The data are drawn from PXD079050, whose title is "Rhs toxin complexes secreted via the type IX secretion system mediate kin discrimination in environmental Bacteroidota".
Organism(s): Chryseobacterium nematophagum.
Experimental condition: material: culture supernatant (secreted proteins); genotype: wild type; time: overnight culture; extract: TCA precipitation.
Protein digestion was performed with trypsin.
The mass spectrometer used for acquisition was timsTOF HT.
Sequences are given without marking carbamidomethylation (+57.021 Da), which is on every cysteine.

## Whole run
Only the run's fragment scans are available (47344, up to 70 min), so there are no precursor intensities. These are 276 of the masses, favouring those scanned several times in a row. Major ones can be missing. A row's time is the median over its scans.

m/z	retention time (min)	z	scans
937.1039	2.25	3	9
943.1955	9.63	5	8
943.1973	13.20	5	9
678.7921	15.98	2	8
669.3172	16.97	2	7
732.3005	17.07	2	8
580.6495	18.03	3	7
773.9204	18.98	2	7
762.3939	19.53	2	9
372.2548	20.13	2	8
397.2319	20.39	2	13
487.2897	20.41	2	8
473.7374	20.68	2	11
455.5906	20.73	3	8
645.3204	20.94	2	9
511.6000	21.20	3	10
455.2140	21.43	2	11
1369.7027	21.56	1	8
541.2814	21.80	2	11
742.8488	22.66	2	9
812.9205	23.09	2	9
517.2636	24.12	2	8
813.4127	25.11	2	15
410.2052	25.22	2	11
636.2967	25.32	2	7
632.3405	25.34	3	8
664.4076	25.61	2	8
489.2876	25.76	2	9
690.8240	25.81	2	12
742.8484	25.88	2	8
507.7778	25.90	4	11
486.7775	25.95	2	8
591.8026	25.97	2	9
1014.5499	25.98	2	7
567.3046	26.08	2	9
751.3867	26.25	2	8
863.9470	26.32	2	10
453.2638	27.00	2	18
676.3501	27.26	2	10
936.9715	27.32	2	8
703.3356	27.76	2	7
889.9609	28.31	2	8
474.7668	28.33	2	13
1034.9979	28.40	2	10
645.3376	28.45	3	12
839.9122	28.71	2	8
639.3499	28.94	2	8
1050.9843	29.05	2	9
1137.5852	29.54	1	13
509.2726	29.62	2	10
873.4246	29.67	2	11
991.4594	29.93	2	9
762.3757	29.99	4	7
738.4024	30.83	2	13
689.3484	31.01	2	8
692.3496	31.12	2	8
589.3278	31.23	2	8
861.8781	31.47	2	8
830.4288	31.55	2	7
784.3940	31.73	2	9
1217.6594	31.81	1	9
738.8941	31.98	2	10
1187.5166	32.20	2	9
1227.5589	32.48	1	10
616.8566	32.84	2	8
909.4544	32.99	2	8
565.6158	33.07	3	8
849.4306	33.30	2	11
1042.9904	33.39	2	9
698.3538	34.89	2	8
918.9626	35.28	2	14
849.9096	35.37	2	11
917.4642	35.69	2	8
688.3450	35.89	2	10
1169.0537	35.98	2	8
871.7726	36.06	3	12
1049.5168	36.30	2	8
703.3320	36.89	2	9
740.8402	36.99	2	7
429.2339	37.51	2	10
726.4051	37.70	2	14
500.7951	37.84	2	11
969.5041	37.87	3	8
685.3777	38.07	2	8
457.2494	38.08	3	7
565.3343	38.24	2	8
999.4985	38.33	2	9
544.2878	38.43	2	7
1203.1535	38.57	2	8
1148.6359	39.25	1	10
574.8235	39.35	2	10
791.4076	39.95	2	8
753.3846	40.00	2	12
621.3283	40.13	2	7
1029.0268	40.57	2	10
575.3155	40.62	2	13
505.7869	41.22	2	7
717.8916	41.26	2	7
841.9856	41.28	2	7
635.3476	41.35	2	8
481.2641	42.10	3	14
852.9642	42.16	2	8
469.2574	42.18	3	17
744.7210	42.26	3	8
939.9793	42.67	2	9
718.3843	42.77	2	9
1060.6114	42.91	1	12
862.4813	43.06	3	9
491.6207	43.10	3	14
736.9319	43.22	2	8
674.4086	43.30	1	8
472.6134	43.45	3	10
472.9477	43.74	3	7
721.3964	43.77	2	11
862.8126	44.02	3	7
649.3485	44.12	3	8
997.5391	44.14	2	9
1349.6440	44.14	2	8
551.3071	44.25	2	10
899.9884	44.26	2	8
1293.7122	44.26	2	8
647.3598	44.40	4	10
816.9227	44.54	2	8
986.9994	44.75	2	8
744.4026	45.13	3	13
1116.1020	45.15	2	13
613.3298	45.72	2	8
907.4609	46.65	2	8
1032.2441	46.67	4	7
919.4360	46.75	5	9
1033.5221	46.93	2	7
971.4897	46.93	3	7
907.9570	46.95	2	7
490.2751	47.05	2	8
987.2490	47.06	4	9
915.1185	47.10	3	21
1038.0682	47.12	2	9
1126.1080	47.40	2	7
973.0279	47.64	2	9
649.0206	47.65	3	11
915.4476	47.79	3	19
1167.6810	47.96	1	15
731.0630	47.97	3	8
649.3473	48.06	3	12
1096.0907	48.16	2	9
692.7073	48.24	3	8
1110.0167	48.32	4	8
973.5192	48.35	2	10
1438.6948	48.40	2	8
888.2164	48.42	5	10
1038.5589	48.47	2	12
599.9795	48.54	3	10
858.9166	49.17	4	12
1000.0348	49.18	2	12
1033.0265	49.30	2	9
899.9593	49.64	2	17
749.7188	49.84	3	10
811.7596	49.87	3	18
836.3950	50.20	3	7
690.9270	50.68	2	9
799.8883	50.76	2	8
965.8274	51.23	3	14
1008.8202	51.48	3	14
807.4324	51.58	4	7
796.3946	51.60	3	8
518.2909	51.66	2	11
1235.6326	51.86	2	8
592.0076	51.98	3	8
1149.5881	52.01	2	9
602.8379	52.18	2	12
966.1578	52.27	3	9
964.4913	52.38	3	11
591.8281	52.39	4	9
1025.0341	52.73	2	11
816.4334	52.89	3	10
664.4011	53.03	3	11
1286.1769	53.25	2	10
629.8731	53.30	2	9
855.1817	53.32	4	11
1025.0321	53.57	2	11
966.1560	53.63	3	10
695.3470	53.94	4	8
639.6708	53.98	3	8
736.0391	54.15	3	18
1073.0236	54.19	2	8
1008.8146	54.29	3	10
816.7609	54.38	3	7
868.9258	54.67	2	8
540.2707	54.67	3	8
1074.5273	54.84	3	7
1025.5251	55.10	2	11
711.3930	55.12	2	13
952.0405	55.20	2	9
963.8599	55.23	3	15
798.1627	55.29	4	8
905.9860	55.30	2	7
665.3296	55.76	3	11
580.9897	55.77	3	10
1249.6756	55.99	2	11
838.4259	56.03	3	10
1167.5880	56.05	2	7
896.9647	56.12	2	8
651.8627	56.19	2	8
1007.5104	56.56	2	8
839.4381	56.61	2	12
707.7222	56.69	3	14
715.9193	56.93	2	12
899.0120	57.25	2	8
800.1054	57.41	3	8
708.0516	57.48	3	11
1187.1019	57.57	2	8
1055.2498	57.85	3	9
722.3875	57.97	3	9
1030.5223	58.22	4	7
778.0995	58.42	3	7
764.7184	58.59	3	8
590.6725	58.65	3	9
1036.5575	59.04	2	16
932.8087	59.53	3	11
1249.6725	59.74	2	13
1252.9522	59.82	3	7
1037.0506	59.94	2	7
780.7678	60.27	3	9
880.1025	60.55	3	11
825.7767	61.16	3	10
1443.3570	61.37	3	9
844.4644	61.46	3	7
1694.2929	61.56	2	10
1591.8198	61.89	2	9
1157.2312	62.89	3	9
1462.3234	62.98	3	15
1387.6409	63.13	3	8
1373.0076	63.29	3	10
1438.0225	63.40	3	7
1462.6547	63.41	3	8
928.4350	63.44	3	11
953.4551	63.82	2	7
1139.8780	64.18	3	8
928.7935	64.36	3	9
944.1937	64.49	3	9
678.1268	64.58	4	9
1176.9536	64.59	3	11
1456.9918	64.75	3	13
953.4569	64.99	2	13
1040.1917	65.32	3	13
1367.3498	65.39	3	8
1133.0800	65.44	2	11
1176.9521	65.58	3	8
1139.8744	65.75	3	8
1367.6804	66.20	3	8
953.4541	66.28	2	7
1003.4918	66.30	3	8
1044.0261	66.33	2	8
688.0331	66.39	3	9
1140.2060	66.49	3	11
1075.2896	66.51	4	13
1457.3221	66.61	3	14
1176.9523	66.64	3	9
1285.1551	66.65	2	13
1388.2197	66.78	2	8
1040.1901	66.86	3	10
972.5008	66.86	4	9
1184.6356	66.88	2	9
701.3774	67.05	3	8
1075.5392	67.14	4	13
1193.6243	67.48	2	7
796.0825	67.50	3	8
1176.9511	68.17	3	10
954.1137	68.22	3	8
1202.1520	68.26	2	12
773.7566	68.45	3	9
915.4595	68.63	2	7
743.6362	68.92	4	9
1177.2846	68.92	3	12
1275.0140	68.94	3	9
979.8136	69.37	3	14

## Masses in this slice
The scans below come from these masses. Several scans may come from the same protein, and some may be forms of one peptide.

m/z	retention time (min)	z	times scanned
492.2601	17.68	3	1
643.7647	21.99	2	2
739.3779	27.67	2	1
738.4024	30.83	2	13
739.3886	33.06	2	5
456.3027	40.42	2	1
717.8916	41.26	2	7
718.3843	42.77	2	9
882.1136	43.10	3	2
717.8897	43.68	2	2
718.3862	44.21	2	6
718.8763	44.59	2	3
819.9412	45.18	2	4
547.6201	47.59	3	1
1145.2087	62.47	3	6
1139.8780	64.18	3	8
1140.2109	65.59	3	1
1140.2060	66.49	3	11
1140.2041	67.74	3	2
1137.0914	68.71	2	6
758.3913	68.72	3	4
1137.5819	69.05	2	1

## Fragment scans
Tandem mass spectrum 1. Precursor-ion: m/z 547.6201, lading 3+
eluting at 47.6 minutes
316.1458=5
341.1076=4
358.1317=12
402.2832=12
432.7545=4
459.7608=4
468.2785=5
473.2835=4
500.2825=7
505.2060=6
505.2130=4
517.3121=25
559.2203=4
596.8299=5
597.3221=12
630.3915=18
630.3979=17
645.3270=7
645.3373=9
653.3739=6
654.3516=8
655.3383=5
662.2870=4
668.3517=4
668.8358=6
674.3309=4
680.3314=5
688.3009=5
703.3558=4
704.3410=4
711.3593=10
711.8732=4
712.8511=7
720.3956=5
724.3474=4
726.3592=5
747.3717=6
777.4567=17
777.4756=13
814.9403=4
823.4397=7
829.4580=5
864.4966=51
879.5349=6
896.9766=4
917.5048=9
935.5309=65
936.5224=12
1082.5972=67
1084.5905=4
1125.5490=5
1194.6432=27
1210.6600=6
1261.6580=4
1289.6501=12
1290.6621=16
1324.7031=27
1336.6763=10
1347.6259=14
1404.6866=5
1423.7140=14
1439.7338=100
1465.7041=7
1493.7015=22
Interpreted peaks:
402.2832 y3
517.3121 y4
630.3915 y5
777.4567 y6
864.4966 y7
432.7545 y7²⁺
935.5309 y8
1082.5972 y9
1210.6600 y10
1324.7031 y11
1439.7338 y12
316.1458 b3
1465.7041 b13
500.2825 y4-NH3
917.5048 y8-H2O
459.7608 y8-NH3²⁺
596.8299 y10-H2O²⁺
597.3221 y10-NH3²⁺
654.3516 y11-NH3²⁺
711.3593 y12-H2O²⁺
688.3009 b6-NH3
505.2060 int N(deam)NQF
Leading candidate: SLN(deam)NQFASFIDKVR as its M+1 isotope
Chance of being right: 0.80
Next best: SLNN(deam)QFASFIDKVR as its M+1 isotope (confidence 0.10)

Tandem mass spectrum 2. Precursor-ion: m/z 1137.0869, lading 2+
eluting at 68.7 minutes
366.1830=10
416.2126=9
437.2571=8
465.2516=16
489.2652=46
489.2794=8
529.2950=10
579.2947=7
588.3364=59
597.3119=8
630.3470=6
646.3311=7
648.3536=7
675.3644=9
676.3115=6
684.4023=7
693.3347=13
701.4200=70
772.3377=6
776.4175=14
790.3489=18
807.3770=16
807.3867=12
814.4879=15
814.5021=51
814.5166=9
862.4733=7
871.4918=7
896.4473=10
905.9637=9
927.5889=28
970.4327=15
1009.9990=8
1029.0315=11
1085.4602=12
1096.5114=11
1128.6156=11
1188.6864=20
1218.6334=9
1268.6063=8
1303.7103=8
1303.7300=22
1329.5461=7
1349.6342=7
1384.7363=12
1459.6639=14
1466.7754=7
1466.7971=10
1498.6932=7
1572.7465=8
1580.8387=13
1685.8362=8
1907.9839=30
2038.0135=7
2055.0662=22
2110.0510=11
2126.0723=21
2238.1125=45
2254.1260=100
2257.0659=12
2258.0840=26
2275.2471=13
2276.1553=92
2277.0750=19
Interpreted peaks:
489.2652 y4
588.3364 y5
701.4200 y6
814.5021 y7
927.5889 y8
1188.6864 y10
1303.7300 y11
1466.7971 y12
1580.8387 y13
1907.9839 y16
2055.0662 y17
2126.0723 y18
366.1830 b3
465.2516 b4
579.2947 b5
693.3347 b6
807.3770 b7
970.4327 b8
1085.4602 b9
1459.6639 b12
1572.7465 b13
1685.8362 b14
684.4023 y6-NH3
896.4473 y15-NH3²⁺
2038.0135 y17-NH3
676.3115 b6-NH3
790.3489 b7-NH3
1329.5461 b11-NH3
2110.0510 b18-NH3
437.2571 a4
Leading candidate: FAFVNNNYDNFLLLVDNIK
Chance of being right: 0.99
Likely co-fragmented peptide: TNSIITFTETAGNNNDIFFR, 2+, precursor 1138.06. Ions: b4 416.2126, b5 529.2950, b6 630.3470, y9 1096.5114, y11 1268.6063, y13 1498.6932

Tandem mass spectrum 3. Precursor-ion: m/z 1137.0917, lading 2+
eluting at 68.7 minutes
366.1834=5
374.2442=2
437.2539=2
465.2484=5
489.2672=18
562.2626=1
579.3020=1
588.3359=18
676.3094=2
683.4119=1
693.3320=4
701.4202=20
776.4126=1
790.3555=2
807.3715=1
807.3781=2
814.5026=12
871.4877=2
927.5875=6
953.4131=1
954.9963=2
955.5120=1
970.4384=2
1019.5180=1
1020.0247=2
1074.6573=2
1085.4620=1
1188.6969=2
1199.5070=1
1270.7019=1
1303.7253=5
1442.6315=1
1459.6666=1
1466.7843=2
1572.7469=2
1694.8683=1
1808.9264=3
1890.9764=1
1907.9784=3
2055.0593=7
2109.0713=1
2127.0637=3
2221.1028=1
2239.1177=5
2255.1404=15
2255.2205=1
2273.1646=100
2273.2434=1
The same precursor as scan 2 and at about the same time. The peaks in common include scan 2's y6, y7, y8, y10, y11, y12, y16 and y17.
Interpreted peaks:
374.2442 y3
489.2672 y4
588.3359 y5
701.4202 y6
814.5026 y7
927.5875 y8
1074.6573 y9
1188.6969 y10
1303.7253 y11
1466.7843 y12
1694.8683 y14
1808.9264 y15
1907.9784 y16
2055.0593 y17
366.1834 b3
465.2484 b4
579.3020 b5
693.3320 b6
807.3781 b7
970.4384 b8
1085.4620 b9
1199.5070 b10
1459.6666 b12
1572.7469 b13
2127.0637 b18
683.4119 y6-H2O
1890.9764 y16-NH3
1019.5180 y17-NH3²⁺
562.2626 b5-NH3
676.3094 b6-NH3
790.3555 b7-NH3
953.4131 b8-NH3
1442.6315 b12-NH3
2109.0713 b18-H2O
437.2539 a4
2273.1646 prec
1020.0247 y17-NH3²⁺ M+1
Leading candidate: FAFVNNNYDNFLLLVDNIK
Chance of being right: 0.99

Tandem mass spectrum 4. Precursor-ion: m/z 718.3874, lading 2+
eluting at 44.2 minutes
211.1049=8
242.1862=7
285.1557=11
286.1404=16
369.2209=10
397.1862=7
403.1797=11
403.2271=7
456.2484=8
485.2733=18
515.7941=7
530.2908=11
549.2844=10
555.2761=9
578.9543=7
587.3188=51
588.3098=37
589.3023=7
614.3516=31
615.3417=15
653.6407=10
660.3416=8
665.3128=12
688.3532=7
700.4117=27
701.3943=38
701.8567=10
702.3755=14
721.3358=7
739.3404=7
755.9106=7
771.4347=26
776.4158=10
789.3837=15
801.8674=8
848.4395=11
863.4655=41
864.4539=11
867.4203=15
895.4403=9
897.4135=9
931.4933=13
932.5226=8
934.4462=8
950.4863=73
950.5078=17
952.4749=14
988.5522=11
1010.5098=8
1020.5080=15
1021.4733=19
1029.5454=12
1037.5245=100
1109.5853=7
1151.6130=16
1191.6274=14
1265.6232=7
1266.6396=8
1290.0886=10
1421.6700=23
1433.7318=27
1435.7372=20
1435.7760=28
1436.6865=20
Interpreted peaks:
587.3188 y5
700.4117 y6
863.4655 y7
950.5078 y8
1037.5245 y9
285.1557 b3
485.2733 b5
848.4395 b8
1020.5080 y9-NH3
555.2761 b6-NH3
Leading candidate: AVNLSSYIGQNIR as its M+1 isotope
Chance of being right: 0.70
Next best: AVN(deam)LSSYIGQNIR (confidence 0.20)

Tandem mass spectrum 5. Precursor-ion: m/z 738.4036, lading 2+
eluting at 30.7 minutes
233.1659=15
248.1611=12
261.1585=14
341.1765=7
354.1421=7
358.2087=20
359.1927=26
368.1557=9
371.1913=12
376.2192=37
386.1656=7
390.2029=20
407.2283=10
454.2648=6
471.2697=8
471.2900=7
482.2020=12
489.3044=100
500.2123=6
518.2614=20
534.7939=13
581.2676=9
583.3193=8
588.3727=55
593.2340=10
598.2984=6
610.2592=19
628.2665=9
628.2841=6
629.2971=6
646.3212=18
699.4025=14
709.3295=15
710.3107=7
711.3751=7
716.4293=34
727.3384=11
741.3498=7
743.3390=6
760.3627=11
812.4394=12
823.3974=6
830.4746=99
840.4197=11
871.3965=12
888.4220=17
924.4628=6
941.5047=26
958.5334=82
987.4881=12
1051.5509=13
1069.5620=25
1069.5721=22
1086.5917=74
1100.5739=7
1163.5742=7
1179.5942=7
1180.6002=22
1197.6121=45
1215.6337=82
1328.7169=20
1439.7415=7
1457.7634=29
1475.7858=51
Interpreted peaks:
248.1611 y2
376.2192 y3
489.3044 y4
588.3727 y5
716.4293 y6
830.4746 y7
958.5334 y8
1086.5917 y9
1215.6337 y10
1328.7169 y11
261.1585 b2
390.2029 b3
518.2614 b4
646.3212 b5
760.3627 b6
888.4220 b7
987.4881 b8
1100.5739 b9
358.2087 y3-H2O
359.1927 y3-NH3
471.2900 y4-H2O
699.4025 y6-NH3
407.2283 y7-NH3²⁺
941.5047 y8-NH3
1069.5620 y9-NH3
534.7939 y9-H2O²⁺
629.2971 b5-NH3
743.3390 b6-NH3
871.3965 b7-NH3
233.1659 a2
1475.7858 prec
368.1557 int EQQ-H2O
371.1913 int LEQ
386.1656 int EQQ
500.2123 int EQQN
Leading candidate: FLEQQNQVLQTK
Chance of being right: 0.99

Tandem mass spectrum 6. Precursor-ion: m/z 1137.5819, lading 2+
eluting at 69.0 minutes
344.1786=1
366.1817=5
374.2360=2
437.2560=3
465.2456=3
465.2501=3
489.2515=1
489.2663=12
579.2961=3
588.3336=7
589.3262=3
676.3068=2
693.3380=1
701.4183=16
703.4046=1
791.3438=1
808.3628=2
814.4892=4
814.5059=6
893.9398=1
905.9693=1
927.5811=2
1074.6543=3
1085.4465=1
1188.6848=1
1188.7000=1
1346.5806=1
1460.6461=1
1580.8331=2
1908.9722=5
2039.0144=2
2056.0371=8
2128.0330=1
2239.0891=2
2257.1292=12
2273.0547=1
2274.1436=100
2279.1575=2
Compared with scan 3, this peptide measures about 0.98 Da heavier. The peaks in common include scan 3's y3, y4, y5, y6, y7, y8, y9 and y10. Shifted by that mass: that scan's b7 to 808.3628, b12 to 1460.6461, b18 to 2128.0330, y16 to 1908.9722, y17 to 2056.0371.
Interpreted peaks:
374.2360 y3
489.2663 y4
588.3336 y5
701.4183 y6
814.5059 y7
927.5811 y8
1074.6543 y9
1188.7000 y10
1908.9722 y16
2056.0371 y17
366.1817 b3
465.2501 b4
579.2961 b5
693.3380 b6
808.3628 b7
1460.6461 b12
2128.0330 b18
2039.0144 y17-NH3
676.3068 b6-NH3
791.3438 b7-NH3
437.2560 a4
2274.1436 prec
Leading candidate: FAFVNNN(deam)YDNFLLLVDNIK
Chance of being right: 0.65
Next best: FAFVNN(deam)NYDNFLLLVDNIK (confidence 0.25); FAFVN(deam)NNYDNFLLLVDNIK (confidence 0.05)
Too few site-determining ions to place the modification firmly.

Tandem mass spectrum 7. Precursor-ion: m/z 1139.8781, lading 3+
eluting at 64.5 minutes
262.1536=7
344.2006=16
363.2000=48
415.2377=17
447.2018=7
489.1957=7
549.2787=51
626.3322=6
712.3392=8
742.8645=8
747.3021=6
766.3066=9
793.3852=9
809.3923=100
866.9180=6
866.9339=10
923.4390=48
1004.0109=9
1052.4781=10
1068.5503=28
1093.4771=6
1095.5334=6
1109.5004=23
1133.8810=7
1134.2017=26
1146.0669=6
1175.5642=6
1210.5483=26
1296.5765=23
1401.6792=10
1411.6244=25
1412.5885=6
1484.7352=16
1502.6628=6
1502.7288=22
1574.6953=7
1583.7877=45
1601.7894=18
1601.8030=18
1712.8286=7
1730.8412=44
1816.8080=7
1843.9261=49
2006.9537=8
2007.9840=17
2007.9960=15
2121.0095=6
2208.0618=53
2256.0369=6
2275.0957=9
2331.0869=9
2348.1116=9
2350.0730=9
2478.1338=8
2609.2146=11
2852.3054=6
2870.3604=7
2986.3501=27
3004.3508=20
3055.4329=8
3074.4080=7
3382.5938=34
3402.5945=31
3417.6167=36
Interpreted peaks:
262.1536 y2
363.2000 y3
549.2787 y4
712.3392 y5
809.3923 y6
923.4390 y7
1052.4781 y8
1109.5004 y9
1210.5483 y10
1411.6244 y12
1574.6953 y13
1816.8080 y15
2350.0730 y20
3074.4080 y28
344.2006 b3
415.2377 b4
626.3322 b6
1068.5503 b11
1401.6792 b14
1502.7288 b15
1601.8030 b16
1730.8412 b17
1843.9261 b18
2208.0618 b21
2609.2146 b25
3055.4329 b28
2986.3501 y27-NH3
1583.7877 b16-H2O
1712.8286 b17-H2O
2348.1116 b23-H2O
2478.1338 b24-NH3
2852.3054 b27-NH3
1133.8810 prec-H2O³⁺
1134.2017 prec-NH3³⁺
3417.6167 prec
447.2018 int PYW
Leading candidate: VMLAPNGGNTIADFTVELYNSTGENPYWTSR
Chance of being right: 0.99

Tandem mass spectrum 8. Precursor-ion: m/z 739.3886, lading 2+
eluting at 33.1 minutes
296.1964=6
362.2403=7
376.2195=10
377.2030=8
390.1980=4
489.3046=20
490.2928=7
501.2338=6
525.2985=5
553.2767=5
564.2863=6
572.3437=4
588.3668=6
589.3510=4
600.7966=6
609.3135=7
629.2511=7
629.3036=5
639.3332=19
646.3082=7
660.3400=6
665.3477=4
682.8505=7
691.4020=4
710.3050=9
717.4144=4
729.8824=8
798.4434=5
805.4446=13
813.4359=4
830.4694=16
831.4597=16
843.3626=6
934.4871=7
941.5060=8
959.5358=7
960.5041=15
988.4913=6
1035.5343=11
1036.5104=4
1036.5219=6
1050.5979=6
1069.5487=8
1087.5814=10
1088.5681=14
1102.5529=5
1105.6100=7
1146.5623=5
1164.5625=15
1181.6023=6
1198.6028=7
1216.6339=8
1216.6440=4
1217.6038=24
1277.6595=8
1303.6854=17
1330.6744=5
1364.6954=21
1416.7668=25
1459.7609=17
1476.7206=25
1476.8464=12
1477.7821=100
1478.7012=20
Interpreted peaks:
376.2195 y3
489.3046 y4
588.3668 y5
717.4144 y6
831.4597 y7
960.5041 y8
1088.5681 y9
1217.6038 y10
609.3135 y10²⁺
1330.6744 y11
390.1980 b3
1102.5529 b9
813.4359 y7-H2O
600.7966 y10-NH3²⁺
501.2338 b4-NH3
629.3036 b5-H2O
Leading candidate: FLEQQ(deam)NQ(deam)VLQTK
Chance of being right: 0.45
Next best: FLEQQNQ(deam)VLQTK as its M+1 isotope (confidence 0.25); FLEQQ(deam)NQVLQ(deam)TK (confidence 0.10); FLEQQN(deam)QVLQTK as its M+1 isotope (confidence 0.05)

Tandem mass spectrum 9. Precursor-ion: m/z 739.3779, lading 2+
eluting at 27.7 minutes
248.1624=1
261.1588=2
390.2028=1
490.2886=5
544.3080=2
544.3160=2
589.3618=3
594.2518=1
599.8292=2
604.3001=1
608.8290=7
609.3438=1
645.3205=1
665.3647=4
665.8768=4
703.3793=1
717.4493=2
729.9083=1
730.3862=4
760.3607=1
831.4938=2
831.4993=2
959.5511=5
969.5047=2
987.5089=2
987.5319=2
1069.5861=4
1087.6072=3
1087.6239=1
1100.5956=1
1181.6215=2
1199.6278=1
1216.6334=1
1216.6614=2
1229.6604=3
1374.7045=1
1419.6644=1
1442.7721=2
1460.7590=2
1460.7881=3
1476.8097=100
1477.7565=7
Interpreted peaks:
248.1624 y2
490.2886 y4
589.3618 y5
1216.6334 y10
665.3647 y11²⁺
261.1588 b2
390.2028 b3
760.3607 b6
987.5089 b8
1100.5956 b9
1069.5861 y9-H2O
969.5047 b8-H2O
730.3862 prec-NH3²⁺
Leading candidate: FLEQQNQVLQ(deam)TK as its M+1 isotope
Chance of being right: 0.55
Next best: FLEQQNQ(deam)VLQ(deam)TK (confidence 0.10)
Either deamidation, or the instrument picked a heavier isotope.

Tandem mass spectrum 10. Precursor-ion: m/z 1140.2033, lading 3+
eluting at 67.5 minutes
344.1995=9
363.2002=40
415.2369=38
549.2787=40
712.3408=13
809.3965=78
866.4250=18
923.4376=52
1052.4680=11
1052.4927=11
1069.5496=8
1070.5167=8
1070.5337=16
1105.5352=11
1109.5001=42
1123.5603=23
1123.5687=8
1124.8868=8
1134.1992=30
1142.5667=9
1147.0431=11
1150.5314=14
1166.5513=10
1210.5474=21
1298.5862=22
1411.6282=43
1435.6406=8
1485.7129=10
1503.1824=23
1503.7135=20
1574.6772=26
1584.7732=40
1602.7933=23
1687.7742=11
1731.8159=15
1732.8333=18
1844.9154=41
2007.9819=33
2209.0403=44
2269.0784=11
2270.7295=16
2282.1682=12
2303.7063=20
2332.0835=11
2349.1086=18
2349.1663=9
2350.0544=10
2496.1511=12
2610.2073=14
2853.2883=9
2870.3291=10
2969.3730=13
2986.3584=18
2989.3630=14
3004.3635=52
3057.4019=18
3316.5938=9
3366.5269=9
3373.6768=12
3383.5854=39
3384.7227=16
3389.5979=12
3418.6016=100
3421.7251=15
Against scan 7, the neutral mass is about 0.98 Da heavier. The peaks in common include scan 7's y6, y7, y8, y9, y10, y12, y13 and y20. Shifted by that mass: scan 7's b11 to 1069.5496, b15 to 1503.7135, b16 to 1602.7933, b17 to 1731.8159, b18 to 1844.9154.
Interpreted peaks:
363.2002 y3
549.2787 y4
712.3408 y5
809.3965 y6
923.4376 y7
1052.4680 y8
1109.5001 y9
1210.5474 y10
1411.6282 y12
1574.6772 y13
1687.7742 y14
2350.0544 y20
3004.3635 y27
344.1995 b3
415.2369 b4
1069.5496 b11
1503.7135 b15
1602.7933 b16
1731.8159 b17
1844.9154 b18
2007.9819 b19
2209.0403 b21
2496.1511 b24
2610.2073 b25
2870.3291 b27
2332.0835 y20-H2O
2986.3584 y27-H2O
3057.4019 y28-H2O
1052.4927 b11-NH3
1123.5603 b12-NH3
1485.7129 b15-H2O
1584.7732 b16-H2O
2349.1086 b23-H2O
2853.2883 b27-NH3
1134.1992 prec-H2O³⁺
3418.6016 prec
1732.8333 b17 M+1
Leading candidate: VMLAPN(deam)GGNTIADFTVELYNSTGENPYWTSR
Chance of being right: 0.75
Next best: VMLAPNGGN(deam)TIADFTVELYNSTGENPYWTSR (confidence 0.15)
Too few site-determining ions to place the modification firmly.

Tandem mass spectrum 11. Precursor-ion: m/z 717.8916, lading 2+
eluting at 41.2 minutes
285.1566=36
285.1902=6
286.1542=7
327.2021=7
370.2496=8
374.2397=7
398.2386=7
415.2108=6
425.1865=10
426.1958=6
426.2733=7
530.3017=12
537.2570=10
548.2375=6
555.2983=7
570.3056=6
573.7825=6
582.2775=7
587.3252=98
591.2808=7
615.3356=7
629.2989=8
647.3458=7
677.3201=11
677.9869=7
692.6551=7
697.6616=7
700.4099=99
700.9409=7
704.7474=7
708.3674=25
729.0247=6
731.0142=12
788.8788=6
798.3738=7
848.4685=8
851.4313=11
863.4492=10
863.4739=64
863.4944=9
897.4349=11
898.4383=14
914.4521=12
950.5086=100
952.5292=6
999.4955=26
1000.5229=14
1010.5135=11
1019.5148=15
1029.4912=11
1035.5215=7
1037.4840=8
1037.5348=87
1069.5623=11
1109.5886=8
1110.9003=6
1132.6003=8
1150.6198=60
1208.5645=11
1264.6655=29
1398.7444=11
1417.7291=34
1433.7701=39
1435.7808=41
Interpreted peaks:
530.3017 y4
587.3252 y5
700.4099 y6
863.4739 y7
950.5086 y8
1037.5348 y9
1150.6198 y10
1264.6655 y11
285.1566 b3
398.2386 b4
570.3056 y5-NH3
1019.5148 y9-H2O
1132.6003 y10-H2O
327.2021 int VNL
Leading candidate: AVNLSSYIGQNIR
Chance of being right: 0.99

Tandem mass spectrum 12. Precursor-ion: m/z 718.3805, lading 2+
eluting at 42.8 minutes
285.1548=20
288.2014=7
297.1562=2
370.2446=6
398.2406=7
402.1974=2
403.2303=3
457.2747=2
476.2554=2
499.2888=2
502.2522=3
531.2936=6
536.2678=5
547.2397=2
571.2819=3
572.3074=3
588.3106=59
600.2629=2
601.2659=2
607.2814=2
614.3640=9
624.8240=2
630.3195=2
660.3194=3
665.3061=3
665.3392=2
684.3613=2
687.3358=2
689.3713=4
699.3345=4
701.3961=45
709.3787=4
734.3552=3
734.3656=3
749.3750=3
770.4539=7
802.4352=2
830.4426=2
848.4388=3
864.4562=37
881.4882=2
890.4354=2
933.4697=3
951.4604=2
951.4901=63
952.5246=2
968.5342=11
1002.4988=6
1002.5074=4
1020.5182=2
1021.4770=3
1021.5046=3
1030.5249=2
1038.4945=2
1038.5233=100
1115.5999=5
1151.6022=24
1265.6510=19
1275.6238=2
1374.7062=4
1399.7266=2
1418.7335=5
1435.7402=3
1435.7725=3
Against scan 11, the neutral mass is about 0.98 Da heavier. The peaks in common include scan 11's b3 and b4. Shifted by that mass: that scan's y5 to 588.3106, y6 to 701.3961, y7 to 864.4562, y8 to 951.4901, y9 to 1038.5233.
Interpreted peaks:
288.2014 y2
403.2303 y3
531.2936 y4
588.3106 y5
701.3961 y6
864.4562 y7
951.4901 y8
476.2554 y8²⁺
1038.5233 y9
1151.6022 y10
1265.6510 y11
285.1548 b3
398.2406 b4
572.3074 b6
848.4388 b8
571.2819 y5-NH3
684.3613 y6-NH3
933.4697 y8-H2O
1020.5182 y9-H2O
1021.5046 y9-NH3
624.8240 y11-NH3²⁺
830.4426 b8-H2O
370.2446 a4
709.3787 prec-H2O²⁺
402.1974 int NLSS
Leading candidate: AVNLSSYIGQN(deam)IR
Chance of being right: 0.95

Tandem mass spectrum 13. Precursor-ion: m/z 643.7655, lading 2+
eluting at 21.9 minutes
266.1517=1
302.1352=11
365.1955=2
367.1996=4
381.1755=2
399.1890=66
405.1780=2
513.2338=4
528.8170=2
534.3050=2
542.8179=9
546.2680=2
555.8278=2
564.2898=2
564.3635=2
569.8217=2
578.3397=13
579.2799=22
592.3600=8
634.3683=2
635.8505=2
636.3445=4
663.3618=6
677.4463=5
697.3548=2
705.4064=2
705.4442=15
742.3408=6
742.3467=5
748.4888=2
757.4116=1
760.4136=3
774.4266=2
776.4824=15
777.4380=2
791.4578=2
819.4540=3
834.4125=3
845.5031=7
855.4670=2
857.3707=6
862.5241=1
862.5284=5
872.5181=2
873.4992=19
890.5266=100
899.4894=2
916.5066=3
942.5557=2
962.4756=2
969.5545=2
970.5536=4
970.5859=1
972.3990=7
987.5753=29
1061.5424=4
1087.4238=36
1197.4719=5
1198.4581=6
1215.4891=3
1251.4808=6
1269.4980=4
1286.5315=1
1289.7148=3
Interpreted peaks:
367.1996 y3
579.2799 y5
742.3408 y6
857.3707 y7
972.3990 y8
1087.4238 y9
1215.4891 y10
1197.4719 y10-H2O
1198.4581 y10-NH3
1286.5315 prec
Leading candidate: AQDDDYPDGYK
Chance of being right: 0.99

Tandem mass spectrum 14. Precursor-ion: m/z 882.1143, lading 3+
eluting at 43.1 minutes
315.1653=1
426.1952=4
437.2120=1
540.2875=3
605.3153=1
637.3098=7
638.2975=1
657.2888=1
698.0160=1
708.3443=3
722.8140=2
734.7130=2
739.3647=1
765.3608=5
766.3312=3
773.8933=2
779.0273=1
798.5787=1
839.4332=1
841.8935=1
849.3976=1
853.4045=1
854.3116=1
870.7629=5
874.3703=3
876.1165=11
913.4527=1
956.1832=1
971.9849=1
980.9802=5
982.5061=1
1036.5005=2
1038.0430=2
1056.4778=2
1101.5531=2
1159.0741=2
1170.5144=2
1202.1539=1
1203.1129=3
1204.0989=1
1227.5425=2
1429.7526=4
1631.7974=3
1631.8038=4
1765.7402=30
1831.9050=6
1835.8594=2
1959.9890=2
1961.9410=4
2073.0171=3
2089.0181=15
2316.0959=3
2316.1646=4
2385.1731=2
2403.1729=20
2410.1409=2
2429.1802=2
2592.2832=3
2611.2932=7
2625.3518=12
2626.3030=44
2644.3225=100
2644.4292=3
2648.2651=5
Interpreted peaks:
1429.7526 y13
1631.7974 y15
1831.9050 y17
980.9802 y18²⁺
2089.0181 y19
1101.5531 y20²⁺
2316.1646 y21
2403.1729 y22
315.1653 y3-H2O
971.9849 y18-H2O²⁺
1036.5005 y19-NH3²⁺
2385.1731 y22-H2O
426.1952 b4-NH3
841.8935 b15-NH3²⁺
2410.1409 b22-NH3
2644.3225 prec
Leading candidate: QISNLQQ(deam)SISDAEQRGENALKDAK
Chance of being right: 0.85
Next best: QISNLQ(deam)QSISDAEQRGENALKDAK (confidence 0.05)
Too few site-determining ions to place the modification firmly.

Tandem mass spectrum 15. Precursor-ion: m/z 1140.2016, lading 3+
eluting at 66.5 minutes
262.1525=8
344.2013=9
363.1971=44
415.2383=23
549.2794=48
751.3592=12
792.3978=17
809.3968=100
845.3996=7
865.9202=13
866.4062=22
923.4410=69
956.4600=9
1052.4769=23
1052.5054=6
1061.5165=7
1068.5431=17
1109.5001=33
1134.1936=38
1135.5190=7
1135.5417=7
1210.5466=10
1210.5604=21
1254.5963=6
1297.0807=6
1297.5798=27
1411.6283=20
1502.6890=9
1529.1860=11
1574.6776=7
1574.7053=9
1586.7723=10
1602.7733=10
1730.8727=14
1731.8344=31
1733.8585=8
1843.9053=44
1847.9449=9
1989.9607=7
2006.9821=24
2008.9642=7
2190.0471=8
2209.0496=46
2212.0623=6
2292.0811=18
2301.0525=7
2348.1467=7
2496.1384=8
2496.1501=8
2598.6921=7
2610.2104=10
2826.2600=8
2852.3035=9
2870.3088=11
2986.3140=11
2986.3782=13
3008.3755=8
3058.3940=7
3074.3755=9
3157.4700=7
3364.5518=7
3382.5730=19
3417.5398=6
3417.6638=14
Compared with scan 7, this peptide measures about 0.97 Da heavier. Shared peaks include that scan's y4, y6, y7, y8, y9, y10, y12 and y13. Shifted by that mass: that scan's b16 to 1602.7733, b17 to 1731.8344, b21 to 2209.0496, b25 to 2610.2104.
Interpreted peaks:
262.1525 y2
363.1971 y3
549.2794 y4
809.3968 y6
923.4410 y7
1052.4769 y8
1109.5001 y9
1210.5466 y10
1297.5798 y11
1411.6283 y12
1574.6776 y13
1502.6890 y27²⁺
344.2013 b3
415.2383 b4
956.4600 b10
1602.7733 b16
1731.8344 b17
2209.0496 b21
2496.1501 b24
2610.2104 b25
2870.3088 b27
3157.4700 b29
2986.3782 y27-H2O
3058.3940 y28-NH3
1529.1860 y28-H2O²⁺
1052.5054 b11-NH3
1989.9607 b19-H2O
2292.0811 b22-H2O
2852.3035 b27-H2O
1134.1936 prec-H2O³⁺
Leading candidate: VMLAPN(deam)GGNTIADFTVELYNSTGENPYWTSR
Chance of being right: 0.80
Next best: VMLAPNGGN(deam)TIADFTVELYNSTGENPYWTSR (confidence 0.15)
Too few site-determining ions to place the modification firmly.

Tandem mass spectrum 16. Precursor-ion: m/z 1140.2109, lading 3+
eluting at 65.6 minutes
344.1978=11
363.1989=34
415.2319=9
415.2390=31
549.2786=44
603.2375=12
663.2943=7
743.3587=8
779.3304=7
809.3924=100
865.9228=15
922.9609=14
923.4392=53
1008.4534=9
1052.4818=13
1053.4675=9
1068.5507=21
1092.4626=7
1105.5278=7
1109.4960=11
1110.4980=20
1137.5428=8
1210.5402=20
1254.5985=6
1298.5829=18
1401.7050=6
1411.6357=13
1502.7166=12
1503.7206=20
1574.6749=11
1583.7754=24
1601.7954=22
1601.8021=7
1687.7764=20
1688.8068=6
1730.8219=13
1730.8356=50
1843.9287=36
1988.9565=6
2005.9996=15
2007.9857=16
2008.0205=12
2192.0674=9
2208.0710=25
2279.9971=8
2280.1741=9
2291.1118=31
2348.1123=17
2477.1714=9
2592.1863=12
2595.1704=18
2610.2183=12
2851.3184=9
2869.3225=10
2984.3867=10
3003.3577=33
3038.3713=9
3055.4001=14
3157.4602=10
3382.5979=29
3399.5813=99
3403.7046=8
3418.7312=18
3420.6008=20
Interpreted peaks:
363.1989 y3
549.2786 y4
809.3924 y6
923.4392 y7
1052.4818 y8
1109.4960 y9
1210.5402 y10
1411.6357 y12
1574.6749 y13
1687.7764 y14
3003.3577 y27
344.1978 b3
415.2390 b4
1068.5507 b11
1254.5985 b13
1401.7050 b14
1502.7166 b15
1601.8021 b16
1730.8356 b17
1843.9287 b18
2208.0710 b21
2869.3225 b27
3055.4001 b28
1092.4626 y9-NH3
779.3304 y13-NH3²⁺
1583.7754 b16-H2O
1988.9565 b19-H2O
2291.1118 b22-H2O
2348.1123 b23-H2O
2477.1714 b24-H2O
2592.1863 b25-NH3
2851.3184 b27-H2O
3038.3713 b28-NH3
1110.4980 y9 M+1
1503.7206 b15 M+1
Leading candidate: VMLAPNGGNTIADFTVELYNSTGENPYWTSR as its M+1 isotope
Chance of being right: 0.90

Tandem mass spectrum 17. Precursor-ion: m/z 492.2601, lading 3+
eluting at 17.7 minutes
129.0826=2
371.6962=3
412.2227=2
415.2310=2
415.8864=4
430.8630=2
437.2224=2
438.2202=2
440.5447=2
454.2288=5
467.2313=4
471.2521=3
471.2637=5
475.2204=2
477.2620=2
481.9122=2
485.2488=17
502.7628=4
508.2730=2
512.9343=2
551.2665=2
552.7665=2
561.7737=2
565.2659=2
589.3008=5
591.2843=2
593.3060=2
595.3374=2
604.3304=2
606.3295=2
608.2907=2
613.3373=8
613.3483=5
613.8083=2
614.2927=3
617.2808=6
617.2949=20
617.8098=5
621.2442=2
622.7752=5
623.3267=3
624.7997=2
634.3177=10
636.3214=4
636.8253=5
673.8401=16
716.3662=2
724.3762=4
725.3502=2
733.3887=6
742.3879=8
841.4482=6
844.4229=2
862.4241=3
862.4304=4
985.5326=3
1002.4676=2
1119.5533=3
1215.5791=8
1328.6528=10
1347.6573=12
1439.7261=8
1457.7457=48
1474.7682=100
Interpreted peaks:
485.2488 y5
613.3373 y6
742.3879 y7
371.6962 y7²⁺
841.4482 y8
502.7628 y9²⁺
1119.5533 y10
617.2949 y11²⁺
673.8401 y12²⁺
471.2521 b4
634.3177 b5
733.3887 b6
862.4304 b7
636.3214 b11²⁺
1328.6528 b12
467.2313 y5-H2O
595.3374 y6-H2O
724.3762 y7-H2O
725.3502 y7-NH3
412.2227 y8-H2O²⁺
551.2665 y10-H2O²⁺
1215.5791 y11-H2O
608.2907 y11-H2O²⁺
454.2288 b4-NH3
716.3662 b6-NH3
844.4229 b7-H2O
1474.7682 prec
636.8253 b11²⁺ M+1
Leading candidate: KINDYVEKGSHGK
Chance of being right: 0.99

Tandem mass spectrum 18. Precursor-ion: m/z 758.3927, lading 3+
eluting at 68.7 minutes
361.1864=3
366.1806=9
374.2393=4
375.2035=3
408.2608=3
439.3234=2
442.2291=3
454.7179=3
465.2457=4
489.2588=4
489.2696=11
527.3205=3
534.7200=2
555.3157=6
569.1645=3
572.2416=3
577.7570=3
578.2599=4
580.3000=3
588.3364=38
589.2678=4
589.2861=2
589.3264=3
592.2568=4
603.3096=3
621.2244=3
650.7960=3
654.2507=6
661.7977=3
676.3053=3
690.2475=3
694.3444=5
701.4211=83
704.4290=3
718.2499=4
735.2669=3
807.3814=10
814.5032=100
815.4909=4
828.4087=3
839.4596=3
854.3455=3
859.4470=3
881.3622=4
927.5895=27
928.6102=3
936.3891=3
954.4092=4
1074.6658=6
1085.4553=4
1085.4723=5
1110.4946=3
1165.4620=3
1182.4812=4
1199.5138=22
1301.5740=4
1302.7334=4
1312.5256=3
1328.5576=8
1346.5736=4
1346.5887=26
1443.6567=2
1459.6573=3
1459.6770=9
Same neutral mass as scan 2, at another charge and at about the same time. Shared peaks include scan 2's b7, b9, b12, y4, y5, y6, y7 and y8.
Interpreted peaks:
374.2393 y3
489.2696 y4
588.3364 y5
701.4211 y6
814.5032 y7
927.5895 y8
1074.6658 y9
366.1806 b3
465.2457 b4
807.3814 b7
1085.4723 b9
1199.5138 b10
1346.5736 b11
1459.6573 b12
676.3053 b6-NH3
1182.4812 b10-NH3
1328.5576 b11-H2O
361.1864 int FVN
375.2035 int NFL
442.2291 int LVDN
Leading candidate: FAFVNNNYDNFLLLVDNIK
Chance of being right: 0.99

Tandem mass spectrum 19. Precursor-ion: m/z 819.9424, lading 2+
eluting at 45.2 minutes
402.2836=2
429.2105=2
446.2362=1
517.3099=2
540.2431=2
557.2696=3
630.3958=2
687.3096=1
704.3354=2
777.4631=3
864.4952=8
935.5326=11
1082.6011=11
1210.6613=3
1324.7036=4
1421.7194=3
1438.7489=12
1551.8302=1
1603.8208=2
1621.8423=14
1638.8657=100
Interpreted peaks:
402.2836 y3
517.3099 y4
630.3958 y5
777.4631 y6
864.4952 y7
935.5326 y8
1082.6011 y9
1210.6613 y10
1324.7036 y11
1438.7489 y12
1551.8302 y13
429.2105 b4
557.2696 b5
704.3354 b6
1421.7194 y12-NH3
540.2431 b5-NH3
687.3096 b6-NH3
1638.8657 prec
Leading candidate: SLNNQFASFIDKVR
Chance of being right: 0.99

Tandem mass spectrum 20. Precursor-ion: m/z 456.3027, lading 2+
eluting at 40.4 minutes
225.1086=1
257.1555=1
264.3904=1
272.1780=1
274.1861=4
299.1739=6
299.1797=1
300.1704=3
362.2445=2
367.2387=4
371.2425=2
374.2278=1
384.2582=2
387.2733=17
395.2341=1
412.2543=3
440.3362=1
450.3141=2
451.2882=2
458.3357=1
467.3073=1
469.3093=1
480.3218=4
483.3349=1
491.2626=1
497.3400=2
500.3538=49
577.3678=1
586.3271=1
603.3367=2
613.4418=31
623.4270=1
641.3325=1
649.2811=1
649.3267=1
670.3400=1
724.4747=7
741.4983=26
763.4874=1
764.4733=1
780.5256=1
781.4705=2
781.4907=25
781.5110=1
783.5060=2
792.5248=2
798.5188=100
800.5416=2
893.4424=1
Interpreted peaks:
387.2733 y3
500.3538 y4
613.4418 y5
741.4983 y6
299.1739 b3
412.2543 b4
483.3349 y4-NH3
724.4747 y6-NH3
395.2341 b4-NH3
384.2582 a4
Leading candidate: VAQILVIR
Chance of being right: 0.98

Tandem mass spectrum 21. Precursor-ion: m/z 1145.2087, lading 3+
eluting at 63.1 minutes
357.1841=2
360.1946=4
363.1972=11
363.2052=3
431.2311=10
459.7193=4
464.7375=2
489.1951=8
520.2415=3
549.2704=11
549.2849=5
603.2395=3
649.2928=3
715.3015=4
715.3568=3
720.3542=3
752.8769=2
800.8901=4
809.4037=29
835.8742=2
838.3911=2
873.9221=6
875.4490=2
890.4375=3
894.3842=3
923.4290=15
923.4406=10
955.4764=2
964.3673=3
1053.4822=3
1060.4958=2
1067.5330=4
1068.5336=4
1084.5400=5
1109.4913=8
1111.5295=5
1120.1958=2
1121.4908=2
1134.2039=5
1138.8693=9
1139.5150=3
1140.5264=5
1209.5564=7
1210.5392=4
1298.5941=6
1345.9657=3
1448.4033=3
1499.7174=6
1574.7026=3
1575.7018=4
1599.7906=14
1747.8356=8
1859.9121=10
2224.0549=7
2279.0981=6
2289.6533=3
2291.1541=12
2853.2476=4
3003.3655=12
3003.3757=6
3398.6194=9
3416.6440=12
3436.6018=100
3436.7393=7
Against scan 7, the neutral mass is about 15.99 Da heavier. The peaks in common include that scan's y3, y4, y6, y7, y9, y10 and y13. Shifted by that mass: scan 7's b3 to 360.1946, b4 to 431.2311, b11 to 1084.5400, b18 to 1859.9121, b21 to 2224.0549.
Interpreted peaks:
363.1972 y3
549.2849 y4
809.4037 y6
923.4406 y7
1109.4913 y9
1210.5392 y10
649.2928 y11²⁺
1574.7026 y13
3003.3757 y27
360.1946 b3
431.2311 b4
1084.5400 b11
1859.9121 b18
2224.0549 b21
835.8742 y14-NH3²⁺
1067.5330 b11-NH3
1599.7906 b16-H2O
1139.5150 prec-NH3³⁺
520.2415 int ELYN
1068.5336 b11-NH3 M+1
1575.7018 y13 M+1
Leading candidate: VM(ox)LAPNGGNTIADFTVELYNSTGENPYWTSR
Chance of being right: 0.90

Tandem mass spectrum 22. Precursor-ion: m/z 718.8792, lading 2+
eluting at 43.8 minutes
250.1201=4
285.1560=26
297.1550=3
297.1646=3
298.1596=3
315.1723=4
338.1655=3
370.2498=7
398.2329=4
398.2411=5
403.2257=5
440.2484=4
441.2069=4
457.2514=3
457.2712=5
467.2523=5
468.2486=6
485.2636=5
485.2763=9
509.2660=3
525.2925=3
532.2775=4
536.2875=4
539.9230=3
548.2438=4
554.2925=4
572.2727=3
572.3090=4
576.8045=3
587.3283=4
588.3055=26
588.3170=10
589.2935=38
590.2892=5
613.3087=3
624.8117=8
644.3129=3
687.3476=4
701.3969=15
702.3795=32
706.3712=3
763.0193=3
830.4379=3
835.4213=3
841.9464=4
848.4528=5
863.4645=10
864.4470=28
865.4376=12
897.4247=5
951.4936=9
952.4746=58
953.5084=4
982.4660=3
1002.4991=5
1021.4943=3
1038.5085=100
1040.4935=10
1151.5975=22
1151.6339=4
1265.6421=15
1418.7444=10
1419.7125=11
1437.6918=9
Interpreted peaks:
403.2257 y3
588.3055 y5
701.3969 y6
864.4470 y7
951.4936 y8
1038.5085 y9
1151.5975 y10
1265.6421 y11
285.1560 b3
398.2411 b4
485.2763 b5
572.3090 b6
848.4528 b8
1021.4943 y9-NH3
624.8117 y11-NH3²⁺
467.2523 b5-H2O
468.2486 b5-NH3
554.2925 b6-H2O
830.4379 b8-H2O
Leading candidate: AVNLSSYIGQN(deam)IR as its M+1 isotope
Chance of being right: 0.80
Next best: AVNLSSYIGQ(deam)NIR as its M+1 isotope (confidence 0.05)

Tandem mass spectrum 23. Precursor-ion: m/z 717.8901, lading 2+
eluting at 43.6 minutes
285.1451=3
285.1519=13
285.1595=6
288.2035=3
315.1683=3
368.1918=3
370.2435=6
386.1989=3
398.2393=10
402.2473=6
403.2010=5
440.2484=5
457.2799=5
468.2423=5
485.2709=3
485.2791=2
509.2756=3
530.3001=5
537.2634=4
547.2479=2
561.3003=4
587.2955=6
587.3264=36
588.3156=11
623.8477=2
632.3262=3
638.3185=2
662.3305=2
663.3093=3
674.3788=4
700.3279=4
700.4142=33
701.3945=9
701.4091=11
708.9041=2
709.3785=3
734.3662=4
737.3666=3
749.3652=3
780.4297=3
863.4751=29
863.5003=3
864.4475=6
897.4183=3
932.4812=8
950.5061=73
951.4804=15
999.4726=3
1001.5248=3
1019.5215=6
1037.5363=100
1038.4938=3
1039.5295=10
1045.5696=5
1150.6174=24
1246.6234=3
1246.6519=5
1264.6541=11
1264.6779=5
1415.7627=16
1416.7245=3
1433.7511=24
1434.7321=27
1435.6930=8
Same precursor as scan 11, but 2 min later. The peaks in common include that scan's y4, y5, y6, y7, y8, y9, y10 and y11.
Interpreted peaks:
288.2035 y2
402.2473 y3
530.3001 y4
587.3264 y5
700.4142 y6
863.4751 y7
950.5061 y8
1037.5363 y9
1150.6174 y10
1264.6541 y11
285.1595 b3
398.2393 b4
485.2709 b5
932.4812 y8-H2O
1019.5215 y9-H2O
1246.6519 y11-H2O
468.2423 b5-NH3
370.2435 a4
457.2799 a5
709.3785 prec-NH3²⁺
315.1683 int NLS
Leading candidate: AVNLSSYIGQNIR
Chance of being right: 0.99

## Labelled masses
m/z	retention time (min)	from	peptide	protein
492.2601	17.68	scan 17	KINDYVEKGSHGK	SERPINA1 of Bos taurus, a contaminant
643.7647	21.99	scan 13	AQDDDYPDGYK	T9SS C-terminal target domain-containing protein (A0A3M7L6I6)
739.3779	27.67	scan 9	FLEQQNQVLQ(deam)TK as its M+1 isotope (uncertain)	KRT1 of Homo sapiens (or a close relative), a contaminant, if the peptide is right
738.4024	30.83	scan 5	FLEQQNQVLQTK	KRT1 of Homo sapiens (or a close relative), a contaminant
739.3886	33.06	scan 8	FLEQQ(deam)NQ(deam)VLQTK (modification uncertain)	KRT1 of Homo sapiens (or a close relative), a contaminant
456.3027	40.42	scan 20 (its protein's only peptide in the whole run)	VAQILVIR	Uncharacterized protein (A0A3M7LEZ0) (rests on one peptide)
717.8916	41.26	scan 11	AVNLSSYIGQNIR	T9SS C-terminal target domain-containing protein (A0A3M7L6I6)
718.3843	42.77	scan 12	AVNLSSYIGQN(deam)IR	T9SS C-terminal target domain-containing protein (A0A3M7L6I6)
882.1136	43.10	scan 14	QISNLQQ(deam)SISDAEQRGENALKDAK (site uncertain)	KRT1 of Homo sapiens (or a close relative), a contaminant
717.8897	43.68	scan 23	AVNLSSYIGQNIR	T9SS C-terminal target domain-containing protein (A0A3M7L6I6)
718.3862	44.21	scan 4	AVNLSSYIGQNIR as its M+1 isotope (modification uncertain)	T9SS C-terminal target domain-containing protein (A0A3M7L6I6)
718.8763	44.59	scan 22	AVNLSSYIGQN(deam)IR as its M+1 isotope (uncertain)	T9SS C-terminal target domain-containing protein (A0A3M7L6I6)
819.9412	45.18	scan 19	SLNNQFASFIDKVR	KRT1 of Homo sapiens (or a close relative), a contaminant
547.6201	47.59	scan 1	SLN(deam)NQFASFIDKVR as its M+1 isotope (uncertain)	KRT1 of Homo sapiens (or a close relative), a contaminant
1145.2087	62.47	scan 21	VM(ox)LAPNGGNTIADFTVELYNSTGENPYWTSR	T9SS C-terminal target domain-containing protein (A0A3M7L6I6)
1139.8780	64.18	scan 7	VMLAPNGGNTIADFTVELYNSTGENPYWTSR	T9SS C-terminal target domain-containing protein (A0A3M7L6I6)
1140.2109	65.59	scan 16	VMLAPNGGNTIADFTVELYNSTGENPYWTSR as its M+1 isotope	T9SS C-terminal target domain-containing protein (A0A3M7L6I6)
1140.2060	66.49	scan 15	VMLAPN(deam)GGNTIADFTVELYNSTGENPYWTSR (site uncertain)	T9SS C-terminal target domain-containing protein (A0A3M7L6I6)
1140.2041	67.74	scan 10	VMLAPN(deam)GGNTIADFTVELYNSTGENPYWTSR (site uncertain)	T9SS C-terminal target domain-containing protein (A0A3M7L6I6)
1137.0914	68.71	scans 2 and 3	FAFVNNNYDNFLLLVDNIK	T9SS C-terminal target domain-containing protein (A0A3M7L6I6)
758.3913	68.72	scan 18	FAFVNNNYDNFLLLVDNIK	T9SS C-terminal target domain-containing protein (A0A3M7L6I6)
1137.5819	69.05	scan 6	FAFVNNN(deam)YDNFLLLVDNIK (site uncertain)	T9SS C-terminal target domain-containing protein (A0A3M7L6I6)

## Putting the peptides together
- Scans 1, 5, 8, 14 and 19: 3 peptides of Keratin, type II cytoskeletal 1 (KRT1, P04264, Homo sapiens), a common contaminant. These scans cover residues 186-211 and 418-441 of its 644 residues. Scan 9 may belong here too.
- Scans 2, 3, 4, 6, 7, 10, 11, 12, 13, 15, 16, 18, 21, 22 and 23: 4 peptides of T9SS C-terminal target domain-containing protein (D1632_11970, A0A3M7L6I6). These scans cover residues 114-187 of its 441 residues.